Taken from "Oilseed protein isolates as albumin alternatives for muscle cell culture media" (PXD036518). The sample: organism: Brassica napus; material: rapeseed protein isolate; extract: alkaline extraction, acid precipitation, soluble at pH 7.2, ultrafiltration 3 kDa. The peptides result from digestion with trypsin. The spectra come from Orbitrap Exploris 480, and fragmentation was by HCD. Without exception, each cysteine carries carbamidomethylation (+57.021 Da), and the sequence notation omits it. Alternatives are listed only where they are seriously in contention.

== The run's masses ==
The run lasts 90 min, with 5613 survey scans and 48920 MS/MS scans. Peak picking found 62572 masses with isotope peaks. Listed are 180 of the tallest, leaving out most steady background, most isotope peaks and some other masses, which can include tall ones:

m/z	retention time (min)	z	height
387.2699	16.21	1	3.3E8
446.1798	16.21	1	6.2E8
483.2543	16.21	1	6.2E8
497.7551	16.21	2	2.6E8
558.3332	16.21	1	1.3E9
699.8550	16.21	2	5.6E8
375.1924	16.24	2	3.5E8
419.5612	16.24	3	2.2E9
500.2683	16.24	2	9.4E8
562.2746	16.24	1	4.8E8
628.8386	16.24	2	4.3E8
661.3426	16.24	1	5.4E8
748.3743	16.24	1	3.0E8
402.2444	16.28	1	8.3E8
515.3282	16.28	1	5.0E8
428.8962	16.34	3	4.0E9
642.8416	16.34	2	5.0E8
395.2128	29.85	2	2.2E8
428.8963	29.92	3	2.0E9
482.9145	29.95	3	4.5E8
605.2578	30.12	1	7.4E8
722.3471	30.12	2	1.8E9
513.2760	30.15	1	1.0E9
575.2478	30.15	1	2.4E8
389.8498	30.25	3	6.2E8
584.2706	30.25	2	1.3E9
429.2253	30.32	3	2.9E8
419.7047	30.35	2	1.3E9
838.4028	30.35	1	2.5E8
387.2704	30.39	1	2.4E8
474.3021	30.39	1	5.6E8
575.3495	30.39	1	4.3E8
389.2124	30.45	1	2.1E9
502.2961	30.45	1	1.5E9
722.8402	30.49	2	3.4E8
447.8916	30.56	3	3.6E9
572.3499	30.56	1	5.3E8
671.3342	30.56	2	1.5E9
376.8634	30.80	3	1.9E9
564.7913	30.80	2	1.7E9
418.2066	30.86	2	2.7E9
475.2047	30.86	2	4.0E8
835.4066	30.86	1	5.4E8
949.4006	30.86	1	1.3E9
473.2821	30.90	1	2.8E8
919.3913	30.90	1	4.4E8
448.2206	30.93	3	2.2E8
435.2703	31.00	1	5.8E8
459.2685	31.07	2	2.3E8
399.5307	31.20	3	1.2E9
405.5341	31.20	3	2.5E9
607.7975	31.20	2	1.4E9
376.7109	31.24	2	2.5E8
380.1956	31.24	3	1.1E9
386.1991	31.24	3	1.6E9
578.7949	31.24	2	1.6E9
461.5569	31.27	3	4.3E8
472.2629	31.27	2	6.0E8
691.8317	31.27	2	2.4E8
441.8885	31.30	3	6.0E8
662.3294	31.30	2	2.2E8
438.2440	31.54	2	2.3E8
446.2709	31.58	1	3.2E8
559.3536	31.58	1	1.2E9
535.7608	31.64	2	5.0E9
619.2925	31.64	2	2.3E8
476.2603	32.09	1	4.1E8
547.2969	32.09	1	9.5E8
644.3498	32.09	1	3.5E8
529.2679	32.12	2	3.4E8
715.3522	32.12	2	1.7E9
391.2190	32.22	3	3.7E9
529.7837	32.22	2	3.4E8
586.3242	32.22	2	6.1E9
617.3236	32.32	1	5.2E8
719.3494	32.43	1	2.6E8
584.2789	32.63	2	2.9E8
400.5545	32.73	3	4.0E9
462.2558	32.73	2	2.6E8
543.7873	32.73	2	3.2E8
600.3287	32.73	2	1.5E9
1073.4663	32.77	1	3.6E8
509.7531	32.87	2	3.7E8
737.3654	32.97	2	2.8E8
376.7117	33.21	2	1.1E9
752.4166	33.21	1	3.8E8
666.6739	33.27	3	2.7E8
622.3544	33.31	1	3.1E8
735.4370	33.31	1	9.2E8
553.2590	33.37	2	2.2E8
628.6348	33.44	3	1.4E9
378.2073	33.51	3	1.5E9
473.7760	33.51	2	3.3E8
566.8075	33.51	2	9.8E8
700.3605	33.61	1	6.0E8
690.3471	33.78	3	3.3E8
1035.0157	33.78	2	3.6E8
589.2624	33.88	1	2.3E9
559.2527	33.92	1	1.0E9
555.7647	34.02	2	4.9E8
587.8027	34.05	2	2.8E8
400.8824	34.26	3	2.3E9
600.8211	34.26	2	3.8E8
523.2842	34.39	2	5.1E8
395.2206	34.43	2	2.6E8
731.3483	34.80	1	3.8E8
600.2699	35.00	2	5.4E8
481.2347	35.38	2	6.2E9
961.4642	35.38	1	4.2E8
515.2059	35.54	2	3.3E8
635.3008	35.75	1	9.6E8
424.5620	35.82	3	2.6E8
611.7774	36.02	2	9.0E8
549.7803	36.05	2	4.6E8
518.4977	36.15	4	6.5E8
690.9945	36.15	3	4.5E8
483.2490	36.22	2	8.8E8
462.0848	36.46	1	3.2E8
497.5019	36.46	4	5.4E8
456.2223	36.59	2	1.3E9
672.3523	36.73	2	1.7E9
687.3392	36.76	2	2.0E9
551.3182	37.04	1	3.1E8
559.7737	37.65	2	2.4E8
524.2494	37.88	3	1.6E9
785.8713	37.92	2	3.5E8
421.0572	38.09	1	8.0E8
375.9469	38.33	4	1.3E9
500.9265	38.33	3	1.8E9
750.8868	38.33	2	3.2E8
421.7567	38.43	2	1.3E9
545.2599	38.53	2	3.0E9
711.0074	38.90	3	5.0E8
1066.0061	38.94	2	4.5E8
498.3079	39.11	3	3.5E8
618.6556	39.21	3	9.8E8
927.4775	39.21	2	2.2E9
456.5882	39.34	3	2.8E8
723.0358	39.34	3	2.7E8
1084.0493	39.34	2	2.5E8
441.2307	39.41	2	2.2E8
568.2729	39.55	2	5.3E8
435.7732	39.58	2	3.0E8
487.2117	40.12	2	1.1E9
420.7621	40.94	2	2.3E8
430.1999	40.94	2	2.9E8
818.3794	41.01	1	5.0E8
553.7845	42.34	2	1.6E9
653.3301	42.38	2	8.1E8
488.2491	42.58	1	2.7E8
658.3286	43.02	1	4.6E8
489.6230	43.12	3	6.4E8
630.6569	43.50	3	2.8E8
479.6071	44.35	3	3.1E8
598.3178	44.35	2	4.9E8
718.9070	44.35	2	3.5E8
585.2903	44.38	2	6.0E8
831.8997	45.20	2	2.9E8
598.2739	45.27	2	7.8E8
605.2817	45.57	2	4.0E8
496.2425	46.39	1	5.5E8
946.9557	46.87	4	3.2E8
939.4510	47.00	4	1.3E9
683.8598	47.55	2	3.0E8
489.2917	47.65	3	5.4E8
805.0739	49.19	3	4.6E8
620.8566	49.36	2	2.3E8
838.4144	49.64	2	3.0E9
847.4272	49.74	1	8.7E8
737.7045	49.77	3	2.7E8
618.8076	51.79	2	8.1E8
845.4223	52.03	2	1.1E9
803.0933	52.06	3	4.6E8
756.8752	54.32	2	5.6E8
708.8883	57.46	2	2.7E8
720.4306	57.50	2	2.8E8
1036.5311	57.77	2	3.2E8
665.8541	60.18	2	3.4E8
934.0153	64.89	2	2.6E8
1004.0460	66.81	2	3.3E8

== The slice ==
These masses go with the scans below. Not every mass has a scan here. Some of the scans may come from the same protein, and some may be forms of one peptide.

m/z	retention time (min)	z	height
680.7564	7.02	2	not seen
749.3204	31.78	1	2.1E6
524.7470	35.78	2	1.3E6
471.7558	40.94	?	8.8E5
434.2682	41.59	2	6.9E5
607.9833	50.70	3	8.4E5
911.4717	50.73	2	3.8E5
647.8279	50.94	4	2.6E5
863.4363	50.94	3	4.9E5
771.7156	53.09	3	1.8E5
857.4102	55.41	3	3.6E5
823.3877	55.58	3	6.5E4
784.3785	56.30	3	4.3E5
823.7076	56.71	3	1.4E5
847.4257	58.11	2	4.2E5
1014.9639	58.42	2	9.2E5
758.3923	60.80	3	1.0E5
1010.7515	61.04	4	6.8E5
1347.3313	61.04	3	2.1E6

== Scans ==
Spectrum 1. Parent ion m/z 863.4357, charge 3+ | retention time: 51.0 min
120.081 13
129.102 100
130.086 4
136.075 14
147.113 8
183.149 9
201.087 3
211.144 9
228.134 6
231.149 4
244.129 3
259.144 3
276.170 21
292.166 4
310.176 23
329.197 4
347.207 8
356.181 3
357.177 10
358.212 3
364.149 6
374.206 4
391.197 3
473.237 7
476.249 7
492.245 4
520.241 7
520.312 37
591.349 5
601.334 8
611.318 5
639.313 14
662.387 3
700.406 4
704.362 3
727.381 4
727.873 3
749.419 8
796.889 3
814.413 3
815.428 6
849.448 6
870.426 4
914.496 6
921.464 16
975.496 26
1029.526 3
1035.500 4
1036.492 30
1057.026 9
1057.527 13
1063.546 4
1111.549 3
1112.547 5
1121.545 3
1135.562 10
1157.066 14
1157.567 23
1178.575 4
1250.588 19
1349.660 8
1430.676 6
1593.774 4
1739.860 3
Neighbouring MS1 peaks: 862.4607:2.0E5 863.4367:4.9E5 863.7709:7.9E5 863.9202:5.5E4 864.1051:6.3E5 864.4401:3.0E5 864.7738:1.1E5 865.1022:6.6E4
Proposed peptides: {"FKAEYPIFDKVDVN[Deamidated]GDSAAPIYK": "confident"}
What each peak is: {"147.113": "y1 +K", "310.176": "y2 +Y", "520.312": "y4 +PI", "591.349": "y5 +A", "662.387": "y6 +A", "749.419": "y7 +S", "921.464": "y9 +GD", "1036.492": "y10 +N[Deamidated]", "1135.562": "y11 +V", "1250.588": "y12 +D", "1349.660": "y13 +V", "796.889": "y15++ +DK", "1739.860": "y16 +F", "870.426": "y16++", "975.496": "y18++ +PI", "1057.026": "y19++ +Y", "1121.545": "y20++ +E", "1157.066": "y21++ +A", "814.413": "y22+++ +K", "276.170": "b2 +FK", "347.207": "b3 +A", "476.249": "b4 +E", "639.313": "b5 +Y", "849.448": "b7 +PI", "1111.549": "b9 +FD", "129.102": "y1-H2O", "130.086": "y1-NH3", "292.166": "y2-H2O", "1112.547": "y20-H2O++", "259.144": "b2-NH3", "329.197": "b3-H2O", "611.318": "b10-H2O++", "183.149": "int. PI-CO", "201.087": "int. AE", "211.144": "int. PI", "244.129": "int. DK", "358.212": "int. PIF", "364.149": "int. AEY", "374.206": "int. YPI", "391.197": "int. FDK", "473.237": "int. PIFD", "492.245": "int. KAEY", "601.334": "int. PIFDK", "700.406": "int. PIFDKV", "120.081": "F immonium", "136.075": "Y immonium", "1057.527": "y19++ 13C", "1157.567": "y21++ 13C"}

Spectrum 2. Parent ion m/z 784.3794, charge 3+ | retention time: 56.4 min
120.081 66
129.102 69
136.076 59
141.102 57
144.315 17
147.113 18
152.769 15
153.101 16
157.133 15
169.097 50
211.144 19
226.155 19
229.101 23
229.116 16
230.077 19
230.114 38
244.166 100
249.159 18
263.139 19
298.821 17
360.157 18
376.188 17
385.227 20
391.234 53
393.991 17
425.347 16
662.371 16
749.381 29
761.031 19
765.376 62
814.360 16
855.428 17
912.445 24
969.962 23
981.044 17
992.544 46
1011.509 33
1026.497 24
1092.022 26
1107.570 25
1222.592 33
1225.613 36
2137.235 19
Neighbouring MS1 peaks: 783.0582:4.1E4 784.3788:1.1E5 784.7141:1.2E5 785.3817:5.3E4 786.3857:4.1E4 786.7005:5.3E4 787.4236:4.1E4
Proposed peptides: {"APMIDNPDFKDDPELYVFPK": "confident"}
What each peak is: {"147.113": "y1 +K", "244.166": "y2 +P", "391.234": "y3 +F", "992.544": "y8", "1107.570": "y9 +D", "1222.592": "y10 +D", "749.381": "y12++ +FK", "855.428": "y14++ +PD", "912.445": "y15++ +N", "969.962": "y16++ +D", "1026.497": "y17++ +I", "1092.022": "y18++ +M", "169.097": "b2 +AP", "129.102": "y1-H2O", "226.155": "y2-H2O", "141.102": "a2", "229.101": "int. PM", "229.116": "int. ID", "230.077": "int. DN", "263.139": "int. YV", "360.157": "int. MID", "120.081": "F immonium", "136.076": "Y immonium"}

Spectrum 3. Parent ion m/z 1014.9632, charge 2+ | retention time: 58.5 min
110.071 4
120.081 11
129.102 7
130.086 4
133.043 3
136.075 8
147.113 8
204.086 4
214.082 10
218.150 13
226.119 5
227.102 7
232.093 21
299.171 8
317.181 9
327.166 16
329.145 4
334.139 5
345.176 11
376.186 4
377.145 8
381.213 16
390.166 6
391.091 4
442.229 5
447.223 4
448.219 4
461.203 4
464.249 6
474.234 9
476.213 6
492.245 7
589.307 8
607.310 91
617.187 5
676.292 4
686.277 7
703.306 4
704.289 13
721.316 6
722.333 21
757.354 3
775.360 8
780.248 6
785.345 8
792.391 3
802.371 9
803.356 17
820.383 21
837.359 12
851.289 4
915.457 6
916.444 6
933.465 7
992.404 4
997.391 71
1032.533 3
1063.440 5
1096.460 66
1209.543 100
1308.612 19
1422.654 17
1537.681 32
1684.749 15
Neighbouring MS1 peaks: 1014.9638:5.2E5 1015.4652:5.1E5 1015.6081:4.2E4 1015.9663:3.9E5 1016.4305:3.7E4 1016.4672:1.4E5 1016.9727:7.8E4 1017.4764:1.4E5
Proposed peptides: {"SGSLFDNVLVCDDPEYAK": "confident"}
What each peak is: {"147.113": "y1 +K", "218.150": "y2 +A", "381.213": "y3 +Y", "607.310": "y5 +PE", "722.333": "y6 +D", "837.359": "y7 +D", "997.391": "y8 +C", "1096.460": "y9 +V", "1209.543": "y10 +L", "1308.612": "y11 +V", "1422.654": "y12 +N", "1537.681": "y13 +D", "1684.749": "y14 +F", "232.093": "b3 +SGS", "345.176": "b4 +L", "492.245": "b5 +F", "721.316": "b7 +DN", "820.383": "b8 +V", "933.465": "b9 +L", "1032.533": "b10 +V", "129.102": "y1-H2O", "130.086": "y1-NH3", "214.082": "b3-H2O", "327.166": "b4-H2O", "474.234": "b5-H2O", "703.306": "b7-H2O", "704.289": "b7-NH3", "802.371": "b8-H2O", "803.356": "b8-NH3", "915.457": "b9-H2O", "916.444": "b9-NH3", "317.181": "a4", "464.249": "a5", "792.391": "a8", "227.102": "int. PE", "329.145": "int. DNV", "376.186": "int. LFD", "377.145": "int. FDN", "390.166": "int. PEY", "391.091": "int. CDD", "442.229": "int. DNVL", "461.203": "int. PEYA", "476.213": "int. FDNV", "120.081": "F immonium", "133.043": "C(cam) immonium", "136.075": "Y immonium"}

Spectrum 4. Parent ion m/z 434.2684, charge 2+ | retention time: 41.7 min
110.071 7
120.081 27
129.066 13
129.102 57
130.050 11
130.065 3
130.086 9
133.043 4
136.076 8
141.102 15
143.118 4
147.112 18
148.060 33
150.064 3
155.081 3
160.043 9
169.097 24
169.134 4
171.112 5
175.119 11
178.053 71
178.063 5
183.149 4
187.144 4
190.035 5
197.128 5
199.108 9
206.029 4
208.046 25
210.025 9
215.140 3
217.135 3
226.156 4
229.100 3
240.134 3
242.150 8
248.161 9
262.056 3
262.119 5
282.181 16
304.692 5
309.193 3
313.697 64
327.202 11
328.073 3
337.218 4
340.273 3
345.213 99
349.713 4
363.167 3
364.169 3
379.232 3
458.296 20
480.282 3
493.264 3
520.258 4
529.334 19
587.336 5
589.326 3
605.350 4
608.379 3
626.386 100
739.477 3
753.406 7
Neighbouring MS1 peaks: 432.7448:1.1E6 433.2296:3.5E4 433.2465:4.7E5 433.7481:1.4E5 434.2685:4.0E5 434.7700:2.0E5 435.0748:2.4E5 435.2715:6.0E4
Proposed peptides: {"GAIPALPTK": "confident"}
What each peak is: {"147.112": "y1 +K", "248.161": "y2 +T", "345.213": "y3 +P", "458.296": "y4 +L", "529.334": "y5 +A", "626.386": "y6 +P", "313.697": "y6++", "739.477": "y7 +I", "129.066": "b2 +GA", "242.150": "b3 +I", "129.102": "y1-H2O", "130.086": "y1-NH3", "327.202": "y3-H2O", "608.379": "y6-H2O", "304.692": "y6-H2O++", "141.102": "int. PA-CO", "169.097": "int. PA", "171.112": "int. PT-CO", "199.108": "int. PT", "282.181": "int. AIP", "379.232": "int. PALP", "480.282": "int. PALPT"}

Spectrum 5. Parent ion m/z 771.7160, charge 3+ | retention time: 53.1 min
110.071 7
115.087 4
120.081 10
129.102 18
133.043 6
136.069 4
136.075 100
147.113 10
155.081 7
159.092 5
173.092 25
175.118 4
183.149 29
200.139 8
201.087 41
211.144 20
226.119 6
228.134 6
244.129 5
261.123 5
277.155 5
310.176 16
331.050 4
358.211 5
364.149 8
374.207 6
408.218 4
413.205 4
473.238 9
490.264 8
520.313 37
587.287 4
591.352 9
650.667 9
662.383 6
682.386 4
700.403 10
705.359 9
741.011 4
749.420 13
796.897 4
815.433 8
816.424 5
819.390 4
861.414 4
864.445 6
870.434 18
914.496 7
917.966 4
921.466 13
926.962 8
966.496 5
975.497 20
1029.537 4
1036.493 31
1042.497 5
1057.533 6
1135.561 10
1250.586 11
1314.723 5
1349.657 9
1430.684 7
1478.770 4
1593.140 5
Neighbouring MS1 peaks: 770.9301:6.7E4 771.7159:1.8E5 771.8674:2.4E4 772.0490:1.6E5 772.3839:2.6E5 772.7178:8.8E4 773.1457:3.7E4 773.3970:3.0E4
Against scan 1, the neutral mass is about 275.16 Da lighter. Shared peaks include scan 1's y9, y10, y11, y12, y13, y15++, y16++ and y18++. Shifted by that mass: scan 1's b4 to 201.087 (b2 here), b5 to 364.149 (b3 here).
Proposed peptides: {"AEYPIFDKVDVN[Deamidated]GDSAAPIYK": "confident"}
What each peak is: {"147.113": "y1 +K", "310.176": "y2 +Y", "520.313": "y4 +PI", "591.352": "y5 +A", "662.383": "y6 +A", "749.420": "y7 +S", "864.445": "y8 +D", "921.466": "y9 +G", "1036.493": "y10 +N[Deamidated]", "1135.561": "y11 +V", "1250.586": "y12 +D", "1349.657": "y13 +V", "796.897": "y15++ +DK", "870.434": "y16++ +F", "926.962": "y17++ +I", "975.497": "y18++ +P", "650.667": "y18+++", "201.087": "b2 +AE", "364.149": "b3 +Y", "129.102": "y1-H2O", "861.414": "y16-H2O++", "917.966": "y17-H2O++", "966.496": "y18-H2O++", "173.092": "a2", "183.149": "int. PI-CO", "211.144": "int. PI", "244.129": "int. DK", "261.123": "int. YP", "277.155": "int. IY", "358.211": "int. PIF", "374.207": "int. YPI", "473.238": "int. PIFD", "490.264": "int. FDKV", "700.403": "int. PIFDKV", "120.081": "F immonium", "136.075": "Y immonium"}

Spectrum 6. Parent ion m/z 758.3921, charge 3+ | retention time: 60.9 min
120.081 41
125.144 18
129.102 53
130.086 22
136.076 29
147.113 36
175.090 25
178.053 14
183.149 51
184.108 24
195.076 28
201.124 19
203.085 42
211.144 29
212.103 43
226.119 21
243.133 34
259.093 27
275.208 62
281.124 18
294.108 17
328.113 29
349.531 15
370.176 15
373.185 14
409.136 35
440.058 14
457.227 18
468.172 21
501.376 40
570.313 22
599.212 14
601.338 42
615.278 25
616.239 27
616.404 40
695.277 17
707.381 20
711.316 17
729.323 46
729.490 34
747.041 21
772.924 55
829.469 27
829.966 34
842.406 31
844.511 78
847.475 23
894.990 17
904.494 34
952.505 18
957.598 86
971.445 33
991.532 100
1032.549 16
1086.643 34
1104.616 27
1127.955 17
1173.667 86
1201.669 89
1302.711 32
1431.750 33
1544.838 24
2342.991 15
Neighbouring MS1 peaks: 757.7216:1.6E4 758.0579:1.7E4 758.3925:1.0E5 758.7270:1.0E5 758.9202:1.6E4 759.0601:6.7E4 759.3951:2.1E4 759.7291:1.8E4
Proposed peptides: {"NPSADMLLEESELDLDLIKK": "confident"}
What each peak is: {"147.113": "y1 +K", "275.208": "y2 +K", "501.376": "y4 +LI", "616.404": "y5 +D", "729.490": "y6 +L", "844.511": "y7 +D", "957.598": "y8 +L", "1086.643": "y9 +E", "1173.667": "y10 +S", "1302.711": "y11 +E", "1431.750": "y12 +E", "1544.838": "y13 +L", "772.924": "y13++", "829.469": "y14++ +L", "894.990": "y15++ +M", "952.505": "y16++ +D", "212.103": "b2 +NP", "370.176": "b4 +SA", "616.239": "b6 +DM", "729.323": "b7 +L", "842.406": "b8 +L", "971.445": "b9 +E", "129.102": "y1-H2O", "130.086": "y1-NH3", "707.381": "y12-H2O++", "195.076": "b2-NH3", "281.124": "b3-H2O", "468.172": "b5-NH3", "599.212": "b6-NH3", "711.316": "b7-H2O", "184.108": "a2", "243.133": "int. LE", "259.093": "int. EE", "457.227": "int. LDLD", "615.278": "int. PSADML", "829.966": "y14++ 13C"}

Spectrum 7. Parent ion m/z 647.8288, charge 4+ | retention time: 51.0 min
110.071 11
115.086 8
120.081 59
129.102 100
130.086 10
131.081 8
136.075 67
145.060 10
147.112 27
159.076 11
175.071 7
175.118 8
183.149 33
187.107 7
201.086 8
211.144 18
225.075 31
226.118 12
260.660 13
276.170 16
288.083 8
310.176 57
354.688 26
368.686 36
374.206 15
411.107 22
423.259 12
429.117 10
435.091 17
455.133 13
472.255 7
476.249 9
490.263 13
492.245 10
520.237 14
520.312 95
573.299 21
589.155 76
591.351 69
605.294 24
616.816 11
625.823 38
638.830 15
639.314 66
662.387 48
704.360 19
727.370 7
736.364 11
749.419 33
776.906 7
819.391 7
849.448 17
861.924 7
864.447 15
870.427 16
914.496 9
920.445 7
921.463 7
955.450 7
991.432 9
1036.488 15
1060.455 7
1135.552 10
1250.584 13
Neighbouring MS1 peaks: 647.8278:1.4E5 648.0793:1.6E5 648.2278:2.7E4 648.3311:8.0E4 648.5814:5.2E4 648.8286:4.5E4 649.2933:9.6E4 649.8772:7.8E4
The same neutral mass as scan 1, at another charge and at about the same time. The peaks in common include scan 1's y5, y6, y7, y9, y10, y11, y12 and y16++.
Proposed peptides: {"FKAEYPIFDKVDVN[Deamidated]GDSAAPIYK": "confident"}
What each peak is: {"147.112": "y1 +K", "310.176": "y2 +Y", "423.259": "y3 +I", "520.312": "y4 +P", "260.660": "y4++", "591.351": "y5 +A", "662.387": "y6 +A", "749.419": "y7 +S", "864.447": "y8 +D", "921.463": "y9 +G", "1036.488": "y10 +N[Deamidated]", "1135.552": "y11 +V", "1250.584": "y12 +D", "870.427": "y16++", "276.170": "b2 +FK", "476.249": "b4 +AE", "639.314": "b5 +Y", "736.364": "b6 +P", "368.686": "b6++", "849.448": "b7 +I", "727.370": "b12++", "776.906": "b13++ +V", "920.445": "b16++ +N[Deamidated]GD", "129.102": "y1-H2O", "130.086": "y1-NH3", "955.450": "b17-NH3++", "131.081": "int. SA-CO", "159.076": "int. SA", "183.149": "int. PI-CO", "201.086": "int. AE", "211.144": "int. PI", "288.083": "int. N[Deamidated]GD", "374.206": "int. YPI", "490.263": "int. FDKV", "492.245": "int. KAEY", "120.081": "F immonium", "136.075": "Y immonium"}

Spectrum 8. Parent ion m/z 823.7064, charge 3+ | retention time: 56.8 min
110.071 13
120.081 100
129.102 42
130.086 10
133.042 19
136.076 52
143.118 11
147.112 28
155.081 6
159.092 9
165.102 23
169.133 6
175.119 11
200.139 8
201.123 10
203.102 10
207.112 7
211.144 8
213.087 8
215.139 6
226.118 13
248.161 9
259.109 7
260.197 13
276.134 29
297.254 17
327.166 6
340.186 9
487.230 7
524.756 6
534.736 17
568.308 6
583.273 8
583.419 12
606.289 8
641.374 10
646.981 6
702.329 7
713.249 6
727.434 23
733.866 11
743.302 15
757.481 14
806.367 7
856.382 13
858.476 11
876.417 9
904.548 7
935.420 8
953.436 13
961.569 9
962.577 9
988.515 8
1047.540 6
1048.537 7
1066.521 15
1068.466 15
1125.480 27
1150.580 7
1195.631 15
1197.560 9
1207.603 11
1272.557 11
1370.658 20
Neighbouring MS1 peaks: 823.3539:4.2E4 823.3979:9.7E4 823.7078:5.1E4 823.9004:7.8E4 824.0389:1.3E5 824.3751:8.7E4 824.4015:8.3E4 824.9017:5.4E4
Proposed peptides: {"KFGGDTPYSIMFGPDICGYDTK": "confident"}
What each peak is: {"147.112": "y1 +K", "248.161": "y2 +T", "583.273": "y5 +GYD", "743.302": "y6 +C", "856.382": "y7 +I", "1068.466": "y9 +PD", "534.736": "y9++", "1125.480": "y10 +G", "1272.557": "y11 +F", "606.289": "b6", "953.436": "b9 +PYS", "1066.521": "b10 +I", "1197.560": "b11 +M", "129.102": "y1-H2O", "130.086": "y1-NH3", "487.230": "b5-H2O", "935.420": "b9-H2O", "524.756": "b10-H2O++", "155.081": "int. GP", "201.123": "int. SI", "213.087": "int. PD", "120.081": "F immonium", "133.042": "C(cam) immonium", "136.076": "Y immonium"}
Likely co-fragmented peptide: FQYGYEMPADILAK [z=2] - b2 276.134, y7 727.434, y8 858.476, y10 1150.580, y11 1207.603, y12 1370.658

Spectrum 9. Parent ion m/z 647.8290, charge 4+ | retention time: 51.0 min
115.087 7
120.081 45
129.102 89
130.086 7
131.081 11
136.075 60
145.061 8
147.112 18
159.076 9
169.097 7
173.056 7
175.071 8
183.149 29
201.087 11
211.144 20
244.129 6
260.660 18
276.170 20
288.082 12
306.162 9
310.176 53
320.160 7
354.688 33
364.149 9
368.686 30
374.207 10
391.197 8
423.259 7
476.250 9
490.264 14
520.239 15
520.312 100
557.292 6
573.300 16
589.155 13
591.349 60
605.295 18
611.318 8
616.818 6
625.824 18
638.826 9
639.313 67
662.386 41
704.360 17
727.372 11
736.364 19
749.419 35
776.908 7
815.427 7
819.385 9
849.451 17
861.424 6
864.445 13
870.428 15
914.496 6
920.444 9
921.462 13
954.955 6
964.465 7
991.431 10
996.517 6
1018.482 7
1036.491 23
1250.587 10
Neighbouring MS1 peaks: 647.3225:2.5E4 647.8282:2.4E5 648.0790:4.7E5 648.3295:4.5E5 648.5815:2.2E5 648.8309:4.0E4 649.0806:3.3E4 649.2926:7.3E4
Same precursor as scan 7 and at about the same time. The peaks in common include that scan's y5, y6, y7, y8, y9, y10, y12 and y16++.
Proposed peptides: {"FKAEYPIFDKVDVN[Deamidated]GDSAAPIYK": "confident"}
What each peak is: {"147.112": "y1 +K", "310.176": "y2 +Y", "423.259": "y3 +I", "520.312": "y4 +P", "260.660": "y4++", "591.349": "y5 +A", "662.386": "y6 +A", "749.419": "y7 +S", "864.445": "y8 +D", "921.462": "y9 +G", "1036.491": "y10 +N[Deamidated]", "1250.587": "y12 +DV", "870.428": "y16++", "276.170": "b2 +FK", "476.250": "b4 +AE", "639.313": "b5 +Y", "320.160": "b5++", "736.364": "b6 +P", "368.686": "b6++", "849.451": "b7 +I", "996.517": "b8 +F", "727.372": "b12++", "776.908": "b13++ +V", "920.444": "b16++ +N[Deamidated]GD", "129.102": "y1-H2O", "130.086": "y1-NH3", "1018.482": "y10-H2O", "861.424": "y16-H2O++", "611.318": "b10-H2O++", "954.955": "b17-H2O++", "131.081": "int. SA-CO", "145.061": "int. N[Deamidated]G-CO", "159.076": "int. SA", "169.097": "int. AP", "173.056": "int. N[Deamidated]G", "183.149": "int. PI-CO", "201.087": "int. AE", "211.144": "int. PI", "244.129": "int. DK", "288.082": "int. N[Deamidated]GD", "364.149": "int. AEY", "374.207": "int. YPI", "391.197": "int. FDK", "490.264": "int. FDKV", "120.081": "F immonium", "136.075": "Y immonium"}

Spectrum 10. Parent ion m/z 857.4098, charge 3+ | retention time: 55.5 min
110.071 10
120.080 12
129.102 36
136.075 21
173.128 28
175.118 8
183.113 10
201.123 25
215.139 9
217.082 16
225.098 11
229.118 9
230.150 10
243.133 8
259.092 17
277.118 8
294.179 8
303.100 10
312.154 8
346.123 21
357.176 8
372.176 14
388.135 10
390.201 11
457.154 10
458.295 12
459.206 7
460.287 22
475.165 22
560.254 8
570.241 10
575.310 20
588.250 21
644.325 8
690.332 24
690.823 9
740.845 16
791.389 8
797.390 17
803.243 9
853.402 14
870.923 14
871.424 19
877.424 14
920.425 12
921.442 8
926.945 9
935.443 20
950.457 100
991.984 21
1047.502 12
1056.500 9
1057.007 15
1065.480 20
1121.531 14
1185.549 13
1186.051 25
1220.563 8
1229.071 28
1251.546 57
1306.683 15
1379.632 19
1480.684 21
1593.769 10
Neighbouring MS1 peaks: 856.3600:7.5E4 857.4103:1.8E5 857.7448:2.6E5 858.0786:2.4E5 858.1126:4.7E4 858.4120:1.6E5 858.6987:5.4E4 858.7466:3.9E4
Proposed peptides: {"ISEEEIEFLTKGEDPYDDSVVR": "confident"}
What each peak is: {"175.118": "y1 +R", "460.287": "y4 +SVV", "575.310": "y5 +D", "690.332": "y6 +D", "853.402": "y7 +Y", "950.457": "y8 +P", "1065.480": "y9 +D", "1251.546": "y11 +GE", "1379.632": "y12 +K", "1480.684": "y13 +T", "740.845": "y13++", "1593.769": "y14 +L", "797.390": "y14++", "870.923": "y15++ +F", "935.443": "y16++ +E", "991.984": "y17++ +I", "1056.500": "y18++ +E", "1185.549": "y20++ +EE", "1229.071": "y21++ +S", "201.123": "b2 +IS", "459.206": "b4 +EE", "588.250": "b5 +E", "1047.502": "y18-H2O++", "183.113": "b2-H2O", "312.154": "b3-H2O", "570.241": "b5-H2O", "173.128": "a2", "560.254": "a5", "215.139": "int. LT", "217.082": "int. SE", "230.150": "int. TK", "243.133": "int. EI", "259.092": "int. EE", "277.118": "int. EF", "346.123": "int. SEE", "372.176": "int. EEI", "388.135": "int. EEE", "390.201": "int. IEF", "475.165": "int. SEEE", "120.080": "F immonium", "136.075": "Y immonium", "871.424": "y15++ 13C", "1057.007": "y18++ 13C", "1186.051": "y20++ 13C"}

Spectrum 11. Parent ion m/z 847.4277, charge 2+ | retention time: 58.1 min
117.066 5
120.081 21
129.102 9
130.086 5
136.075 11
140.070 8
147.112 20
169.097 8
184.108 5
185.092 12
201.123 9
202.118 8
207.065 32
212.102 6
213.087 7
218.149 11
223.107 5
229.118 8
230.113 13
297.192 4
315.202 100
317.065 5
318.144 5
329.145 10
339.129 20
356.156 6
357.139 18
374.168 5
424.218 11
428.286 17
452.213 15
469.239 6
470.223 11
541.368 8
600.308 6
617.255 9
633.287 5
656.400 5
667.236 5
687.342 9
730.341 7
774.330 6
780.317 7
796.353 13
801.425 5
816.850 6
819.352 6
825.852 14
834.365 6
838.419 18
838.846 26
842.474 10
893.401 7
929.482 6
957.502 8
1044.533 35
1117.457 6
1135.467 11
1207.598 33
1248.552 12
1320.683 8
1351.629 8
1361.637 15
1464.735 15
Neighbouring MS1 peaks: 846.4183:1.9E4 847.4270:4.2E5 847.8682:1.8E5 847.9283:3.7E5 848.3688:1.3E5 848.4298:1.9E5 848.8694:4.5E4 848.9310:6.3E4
Proposed peptides: {"QTGSLYSDWDLLPAK": "confident"}
What each peak is: {"147.112": "y1 +K", "218.149": "y2 +A", "315.202": "y3 +P", "428.286": "y4 +L", "541.368": "y5 +L", "656.400": "y6 +D", "842.474": "y7 +W", "957.502": "y8 +D", "1044.533": "y9 +S", "1207.598": "y10 +Y", "1320.683": "y11 +L", "1464.735": "y13 +GS", "230.113": "b2 +QT", "374.168": "b4 +GS", "129.102": "y1-H2O", "130.086": "y1-NH3", "201.123": "y2-NH3", "297.192": "y3-H2O", "212.102": "b2-H2O", "213.087": "b2-NH3", "356.156": "b4-H2O", "357.139": "b4-NH3", "469.239": "b5-H2O", "470.223": "b5-NH3", "633.287": "b6-NH3", "834.365": "b8-H2O", "1135.467": "b10-H2O", "1248.552": "b11-H2O", "1361.637": "b12-H2O", "202.118": "a2", "838.419": "prec-H2O++", "169.097": "int. PA", "229.118": "int. DL", "136.075": "Y immonium"}

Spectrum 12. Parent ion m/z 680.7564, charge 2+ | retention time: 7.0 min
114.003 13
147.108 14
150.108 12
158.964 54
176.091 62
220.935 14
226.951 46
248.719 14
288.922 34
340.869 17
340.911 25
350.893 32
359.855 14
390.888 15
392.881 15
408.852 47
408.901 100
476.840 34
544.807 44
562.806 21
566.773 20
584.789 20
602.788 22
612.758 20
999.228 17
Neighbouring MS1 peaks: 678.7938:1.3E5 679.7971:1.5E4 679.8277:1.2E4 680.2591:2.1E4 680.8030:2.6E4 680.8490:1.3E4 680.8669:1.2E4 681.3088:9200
Proposed peptides: unidentified

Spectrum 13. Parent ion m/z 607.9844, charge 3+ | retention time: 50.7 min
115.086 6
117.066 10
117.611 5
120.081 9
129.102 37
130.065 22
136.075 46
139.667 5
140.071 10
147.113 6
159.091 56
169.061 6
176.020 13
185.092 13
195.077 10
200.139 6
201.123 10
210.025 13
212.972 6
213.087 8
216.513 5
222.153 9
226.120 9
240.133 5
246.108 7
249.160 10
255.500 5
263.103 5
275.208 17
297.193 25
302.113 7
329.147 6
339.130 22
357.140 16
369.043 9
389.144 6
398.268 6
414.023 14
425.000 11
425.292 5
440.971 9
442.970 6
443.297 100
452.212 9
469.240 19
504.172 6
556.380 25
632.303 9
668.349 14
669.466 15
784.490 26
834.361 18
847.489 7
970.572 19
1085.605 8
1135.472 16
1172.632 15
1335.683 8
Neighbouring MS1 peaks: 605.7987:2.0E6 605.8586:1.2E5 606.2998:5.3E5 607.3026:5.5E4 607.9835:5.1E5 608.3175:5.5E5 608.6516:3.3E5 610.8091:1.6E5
Relative to scan 11, the neutral mass is about 128.09 Da heavier. Shared peaks include scan 11's y1. Shifted by that mass: that scan's y3 to 443.297 (y4 here), y4 to 556.380 (y5 here), y5 to 669.466 (y6 here), y6 to 784.490 (y7 here), y7 to 970.572 (y8 here).
Proposed peptides: {"QTGSLYSDWDLLPAKK": "confident"}
What each peak is: {"147.113": "y1 +K", "275.208": "y2 +K", "443.297": "y4 +PA", "222.153": "y4++", "556.380": "y5 +L", "669.466": "y6 +L", "784.490": "y7 +D", "970.572": "y8 +W", "1085.605": "y9 +D", "1172.632": "y10 +S", "1335.683": "y11 +Y", "668.349": "y11++", "129.102": "y1-H2O", "213.087": "b2-NH3", "357.140": "b4-NH3", "469.240": "b5-H2O", "632.303": "b6-H2O", "834.361": "b8-H2O", "1135.472": "b10-H2O", "200.139": "int. AK", "201.123": "int. SL", "246.108": "int. TGS", "297.193": "int. PAK", "302.113": "int. DW", "389.144": "int. SDW", "504.172": "int. SDWD", "136.075": "Y immonium", "159.091": "W immonium"}

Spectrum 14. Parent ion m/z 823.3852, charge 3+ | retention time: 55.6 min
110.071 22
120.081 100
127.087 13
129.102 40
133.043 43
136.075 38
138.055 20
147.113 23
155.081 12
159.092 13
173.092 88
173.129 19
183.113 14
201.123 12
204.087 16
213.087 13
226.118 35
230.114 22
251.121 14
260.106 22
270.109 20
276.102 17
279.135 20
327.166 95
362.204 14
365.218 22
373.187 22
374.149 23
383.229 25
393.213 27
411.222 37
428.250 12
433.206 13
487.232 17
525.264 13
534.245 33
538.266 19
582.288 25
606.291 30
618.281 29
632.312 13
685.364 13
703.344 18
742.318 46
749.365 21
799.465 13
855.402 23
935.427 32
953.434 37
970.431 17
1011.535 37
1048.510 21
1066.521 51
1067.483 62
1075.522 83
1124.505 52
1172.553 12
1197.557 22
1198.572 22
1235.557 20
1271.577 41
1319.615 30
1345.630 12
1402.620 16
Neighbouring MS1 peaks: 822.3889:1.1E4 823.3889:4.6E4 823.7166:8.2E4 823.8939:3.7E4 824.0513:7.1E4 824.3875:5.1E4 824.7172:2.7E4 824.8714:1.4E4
Proposed peptides: {"KFGGDTPYSIMFGPDICGYNTK": "fairly confident"}
What each peak is: {"147.113": "y1 +K", "362.204": "y3 +NT", "525.264": "y4 +Y", "582.288": "y5 +G", "742.318": "y6 +C", "855.402": "y7 +I", "970.431": "y8 +D", "1067.483": "y9 +P", "534.245": "y9++", "1124.505": "y10 +G", "1271.577": "y11 +F", "1402.620": "y12 +M", "606.291": "b6", "703.344": "b7 +P", "953.434": "b9 +YS", "1066.521": "b10 +I", "1197.557": "b11 +M", "129.102": "y1-H2O", "173.092": "y3-NH3++", "373.187": "b4-NH3", "487.232": "b5-H2O", "935.427": "b9-H2O", "1048.510": "b10-H2O", "127.087": "int. GP-CO", "155.081": "int. GP", "173.129": "int. SI-CO", "183.113": "int. SI-H2O", "201.123": "int. SI", "213.087": "int. PD", "270.109": "int. GPD", "120.081": "F immonium", "133.043": "C(cam) immonium", "136.075": "Y immonium"}

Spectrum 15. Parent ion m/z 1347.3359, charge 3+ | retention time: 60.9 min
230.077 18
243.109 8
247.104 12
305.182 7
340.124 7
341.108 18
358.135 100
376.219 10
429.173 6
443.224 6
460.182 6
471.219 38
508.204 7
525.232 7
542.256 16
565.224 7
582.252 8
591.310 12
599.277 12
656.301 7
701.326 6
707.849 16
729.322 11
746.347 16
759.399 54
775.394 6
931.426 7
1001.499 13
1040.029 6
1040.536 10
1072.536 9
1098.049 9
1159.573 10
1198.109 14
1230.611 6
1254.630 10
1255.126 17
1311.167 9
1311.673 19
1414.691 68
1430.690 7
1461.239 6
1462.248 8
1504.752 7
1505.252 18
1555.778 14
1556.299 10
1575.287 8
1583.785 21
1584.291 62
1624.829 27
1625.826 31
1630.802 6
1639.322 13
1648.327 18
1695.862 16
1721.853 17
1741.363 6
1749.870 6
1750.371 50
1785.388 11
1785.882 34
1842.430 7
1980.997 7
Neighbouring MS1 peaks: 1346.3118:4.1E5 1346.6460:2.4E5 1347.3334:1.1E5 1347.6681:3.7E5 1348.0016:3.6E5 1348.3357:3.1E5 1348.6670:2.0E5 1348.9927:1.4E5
Proposed peptides: {"DNQIAGFQGTSSNVLNSIDVHFAPIPSASAGGQPAGSAASAK": "fairly confident"}
What each peak is: {"305.182": "y3 +SAK", "376.219": "y4 +A", "591.310": "y7 +GSA", "759.399": "y9 +PA", "1001.499": "y12 +GGQ", "1072.536": "y13 +A", "1159.573": "y14 +S", "1230.611": "y15 +A", "1414.691": "y17 +PS", "707.849": "y17++", "1624.829": "y19 +PI", "1695.862": "y20 +A", "1040.029": "y23++ +VHF", "1254.630": "y27++", "1311.167": "y28++ +L", "1461.239": "y31++ +SNV", "1504.752": "y32++ +S", "1583.785": "y34++ +GT", "1749.870": "y37++ +GFQ", "1785.388": "y38++ +A", "230.077": "b2 +DN", "358.135": "b3 +Q", "471.219": "b4 +I", "542.256": "b5 +A", "599.277": "b6 +G", "746.347": "b7 +F", "931.426": "b9 +QG", "1575.287": "y34-NH3++", "1741.363": "y37-NH3++", "340.124": "b3-H2O", "341.108": "b3-NH3", "525.232": "b5-NH3", "582.252": "b6-NH3", "729.322": "b7-NH3", "443.224": "a4", "243.109": "int. NQ", "1040.536": "y23++ 13C", "1255.126": "y27++ 13C", "1311.673": "y28++ 13C", "1505.252": "y32++ 13C", "1584.291": "y34++ 13C", "1625.826": "y19 13C", "1785.882": "y38++ 13C"}

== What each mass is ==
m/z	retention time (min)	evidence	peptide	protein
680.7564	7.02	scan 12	unlabelled	-
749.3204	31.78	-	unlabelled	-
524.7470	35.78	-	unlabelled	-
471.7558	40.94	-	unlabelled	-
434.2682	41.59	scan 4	GAIPALPTK	fructokinase (A0ABQ7Z4U6)
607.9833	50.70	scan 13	QTGSLYSDWDLLPAKK	small monomeric GTPase (A0A816IQH5)
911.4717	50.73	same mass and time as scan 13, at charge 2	QTGSLYSDWDLLPAKK	small monomeric GTPase (A0A816IQH5)
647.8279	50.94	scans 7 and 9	FKAEYPIFDKVDVN[Deamidated]GDSAAPIYK	Glutathione peroxidase (A0A078HL84)
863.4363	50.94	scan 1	FKAEYPIFDKVDVN[Deamidated]GDSAAPIYK	Glutathione peroxidase (A0A078HL84)
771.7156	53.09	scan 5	AEYPIFDKVDVN[Deamidated]GDSAAPIYK	Glutathione peroxidase (A0A078HL84)
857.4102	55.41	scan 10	ISEEEIEFLTKGEDPYDDSVVR	fructokinase (A0ABQ7Z4U6)
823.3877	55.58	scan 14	KFGGDTPYSIMFGPDICGYNTK	small monomeric GTPase (A0A816IQH5)
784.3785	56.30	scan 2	APMIDNPDFKDDPELYVFPK	small monomeric GTPase (A0A816IQH5)
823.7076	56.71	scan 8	KFGGDTPYSIMFGPDICGYDTK	small monomeric GTPase (A0A816IQH5) (or a close relative)
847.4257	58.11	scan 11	QTGSLYSDWDLLPAK	small monomeric GTPase (A0A816IQH5)
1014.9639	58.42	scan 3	SGSLFDNVLVCDDPEYAK	small monomeric GTPase (A0A816IQH5)
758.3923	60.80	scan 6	NPSADMLLEESELDLDLIKK	fructokinase (A0ABQ7Z4U6)
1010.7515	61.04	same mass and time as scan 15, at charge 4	DNQIAGFQGTSSNVLNSIDVHFAPIPSASAGGQPAGSAASAK	-
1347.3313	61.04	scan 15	DNQIAGFQGTSSNVLNSIDVHFAPIPSASAGGQPAGSAASAK	-

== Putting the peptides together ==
- Scans 1, 5, 7 and 9: 2 peptides of Glutathione peroxidase (BnaCnng08430D, A0A078HL84). These scans cover residues 153-175 of its 229 residues.
- Scans 2, 3, 8, 11, 13 and 14: 6 peptides of small monomeric GTPase (DARMORV10_C09P24090.1, A0A816IQH5). These scans cover residues 124-145, 195-210, 295-314 and 327-344 of its 656 residues. 1 of the peptides could also come from a close relative.
- Scans 4, 6 and 10: 3 peptides of fructokinase (HID58_072563, A0ABQ7Z4U6). These scans cover residues 187-206, 273-294 and 381-389 of its 401 residues.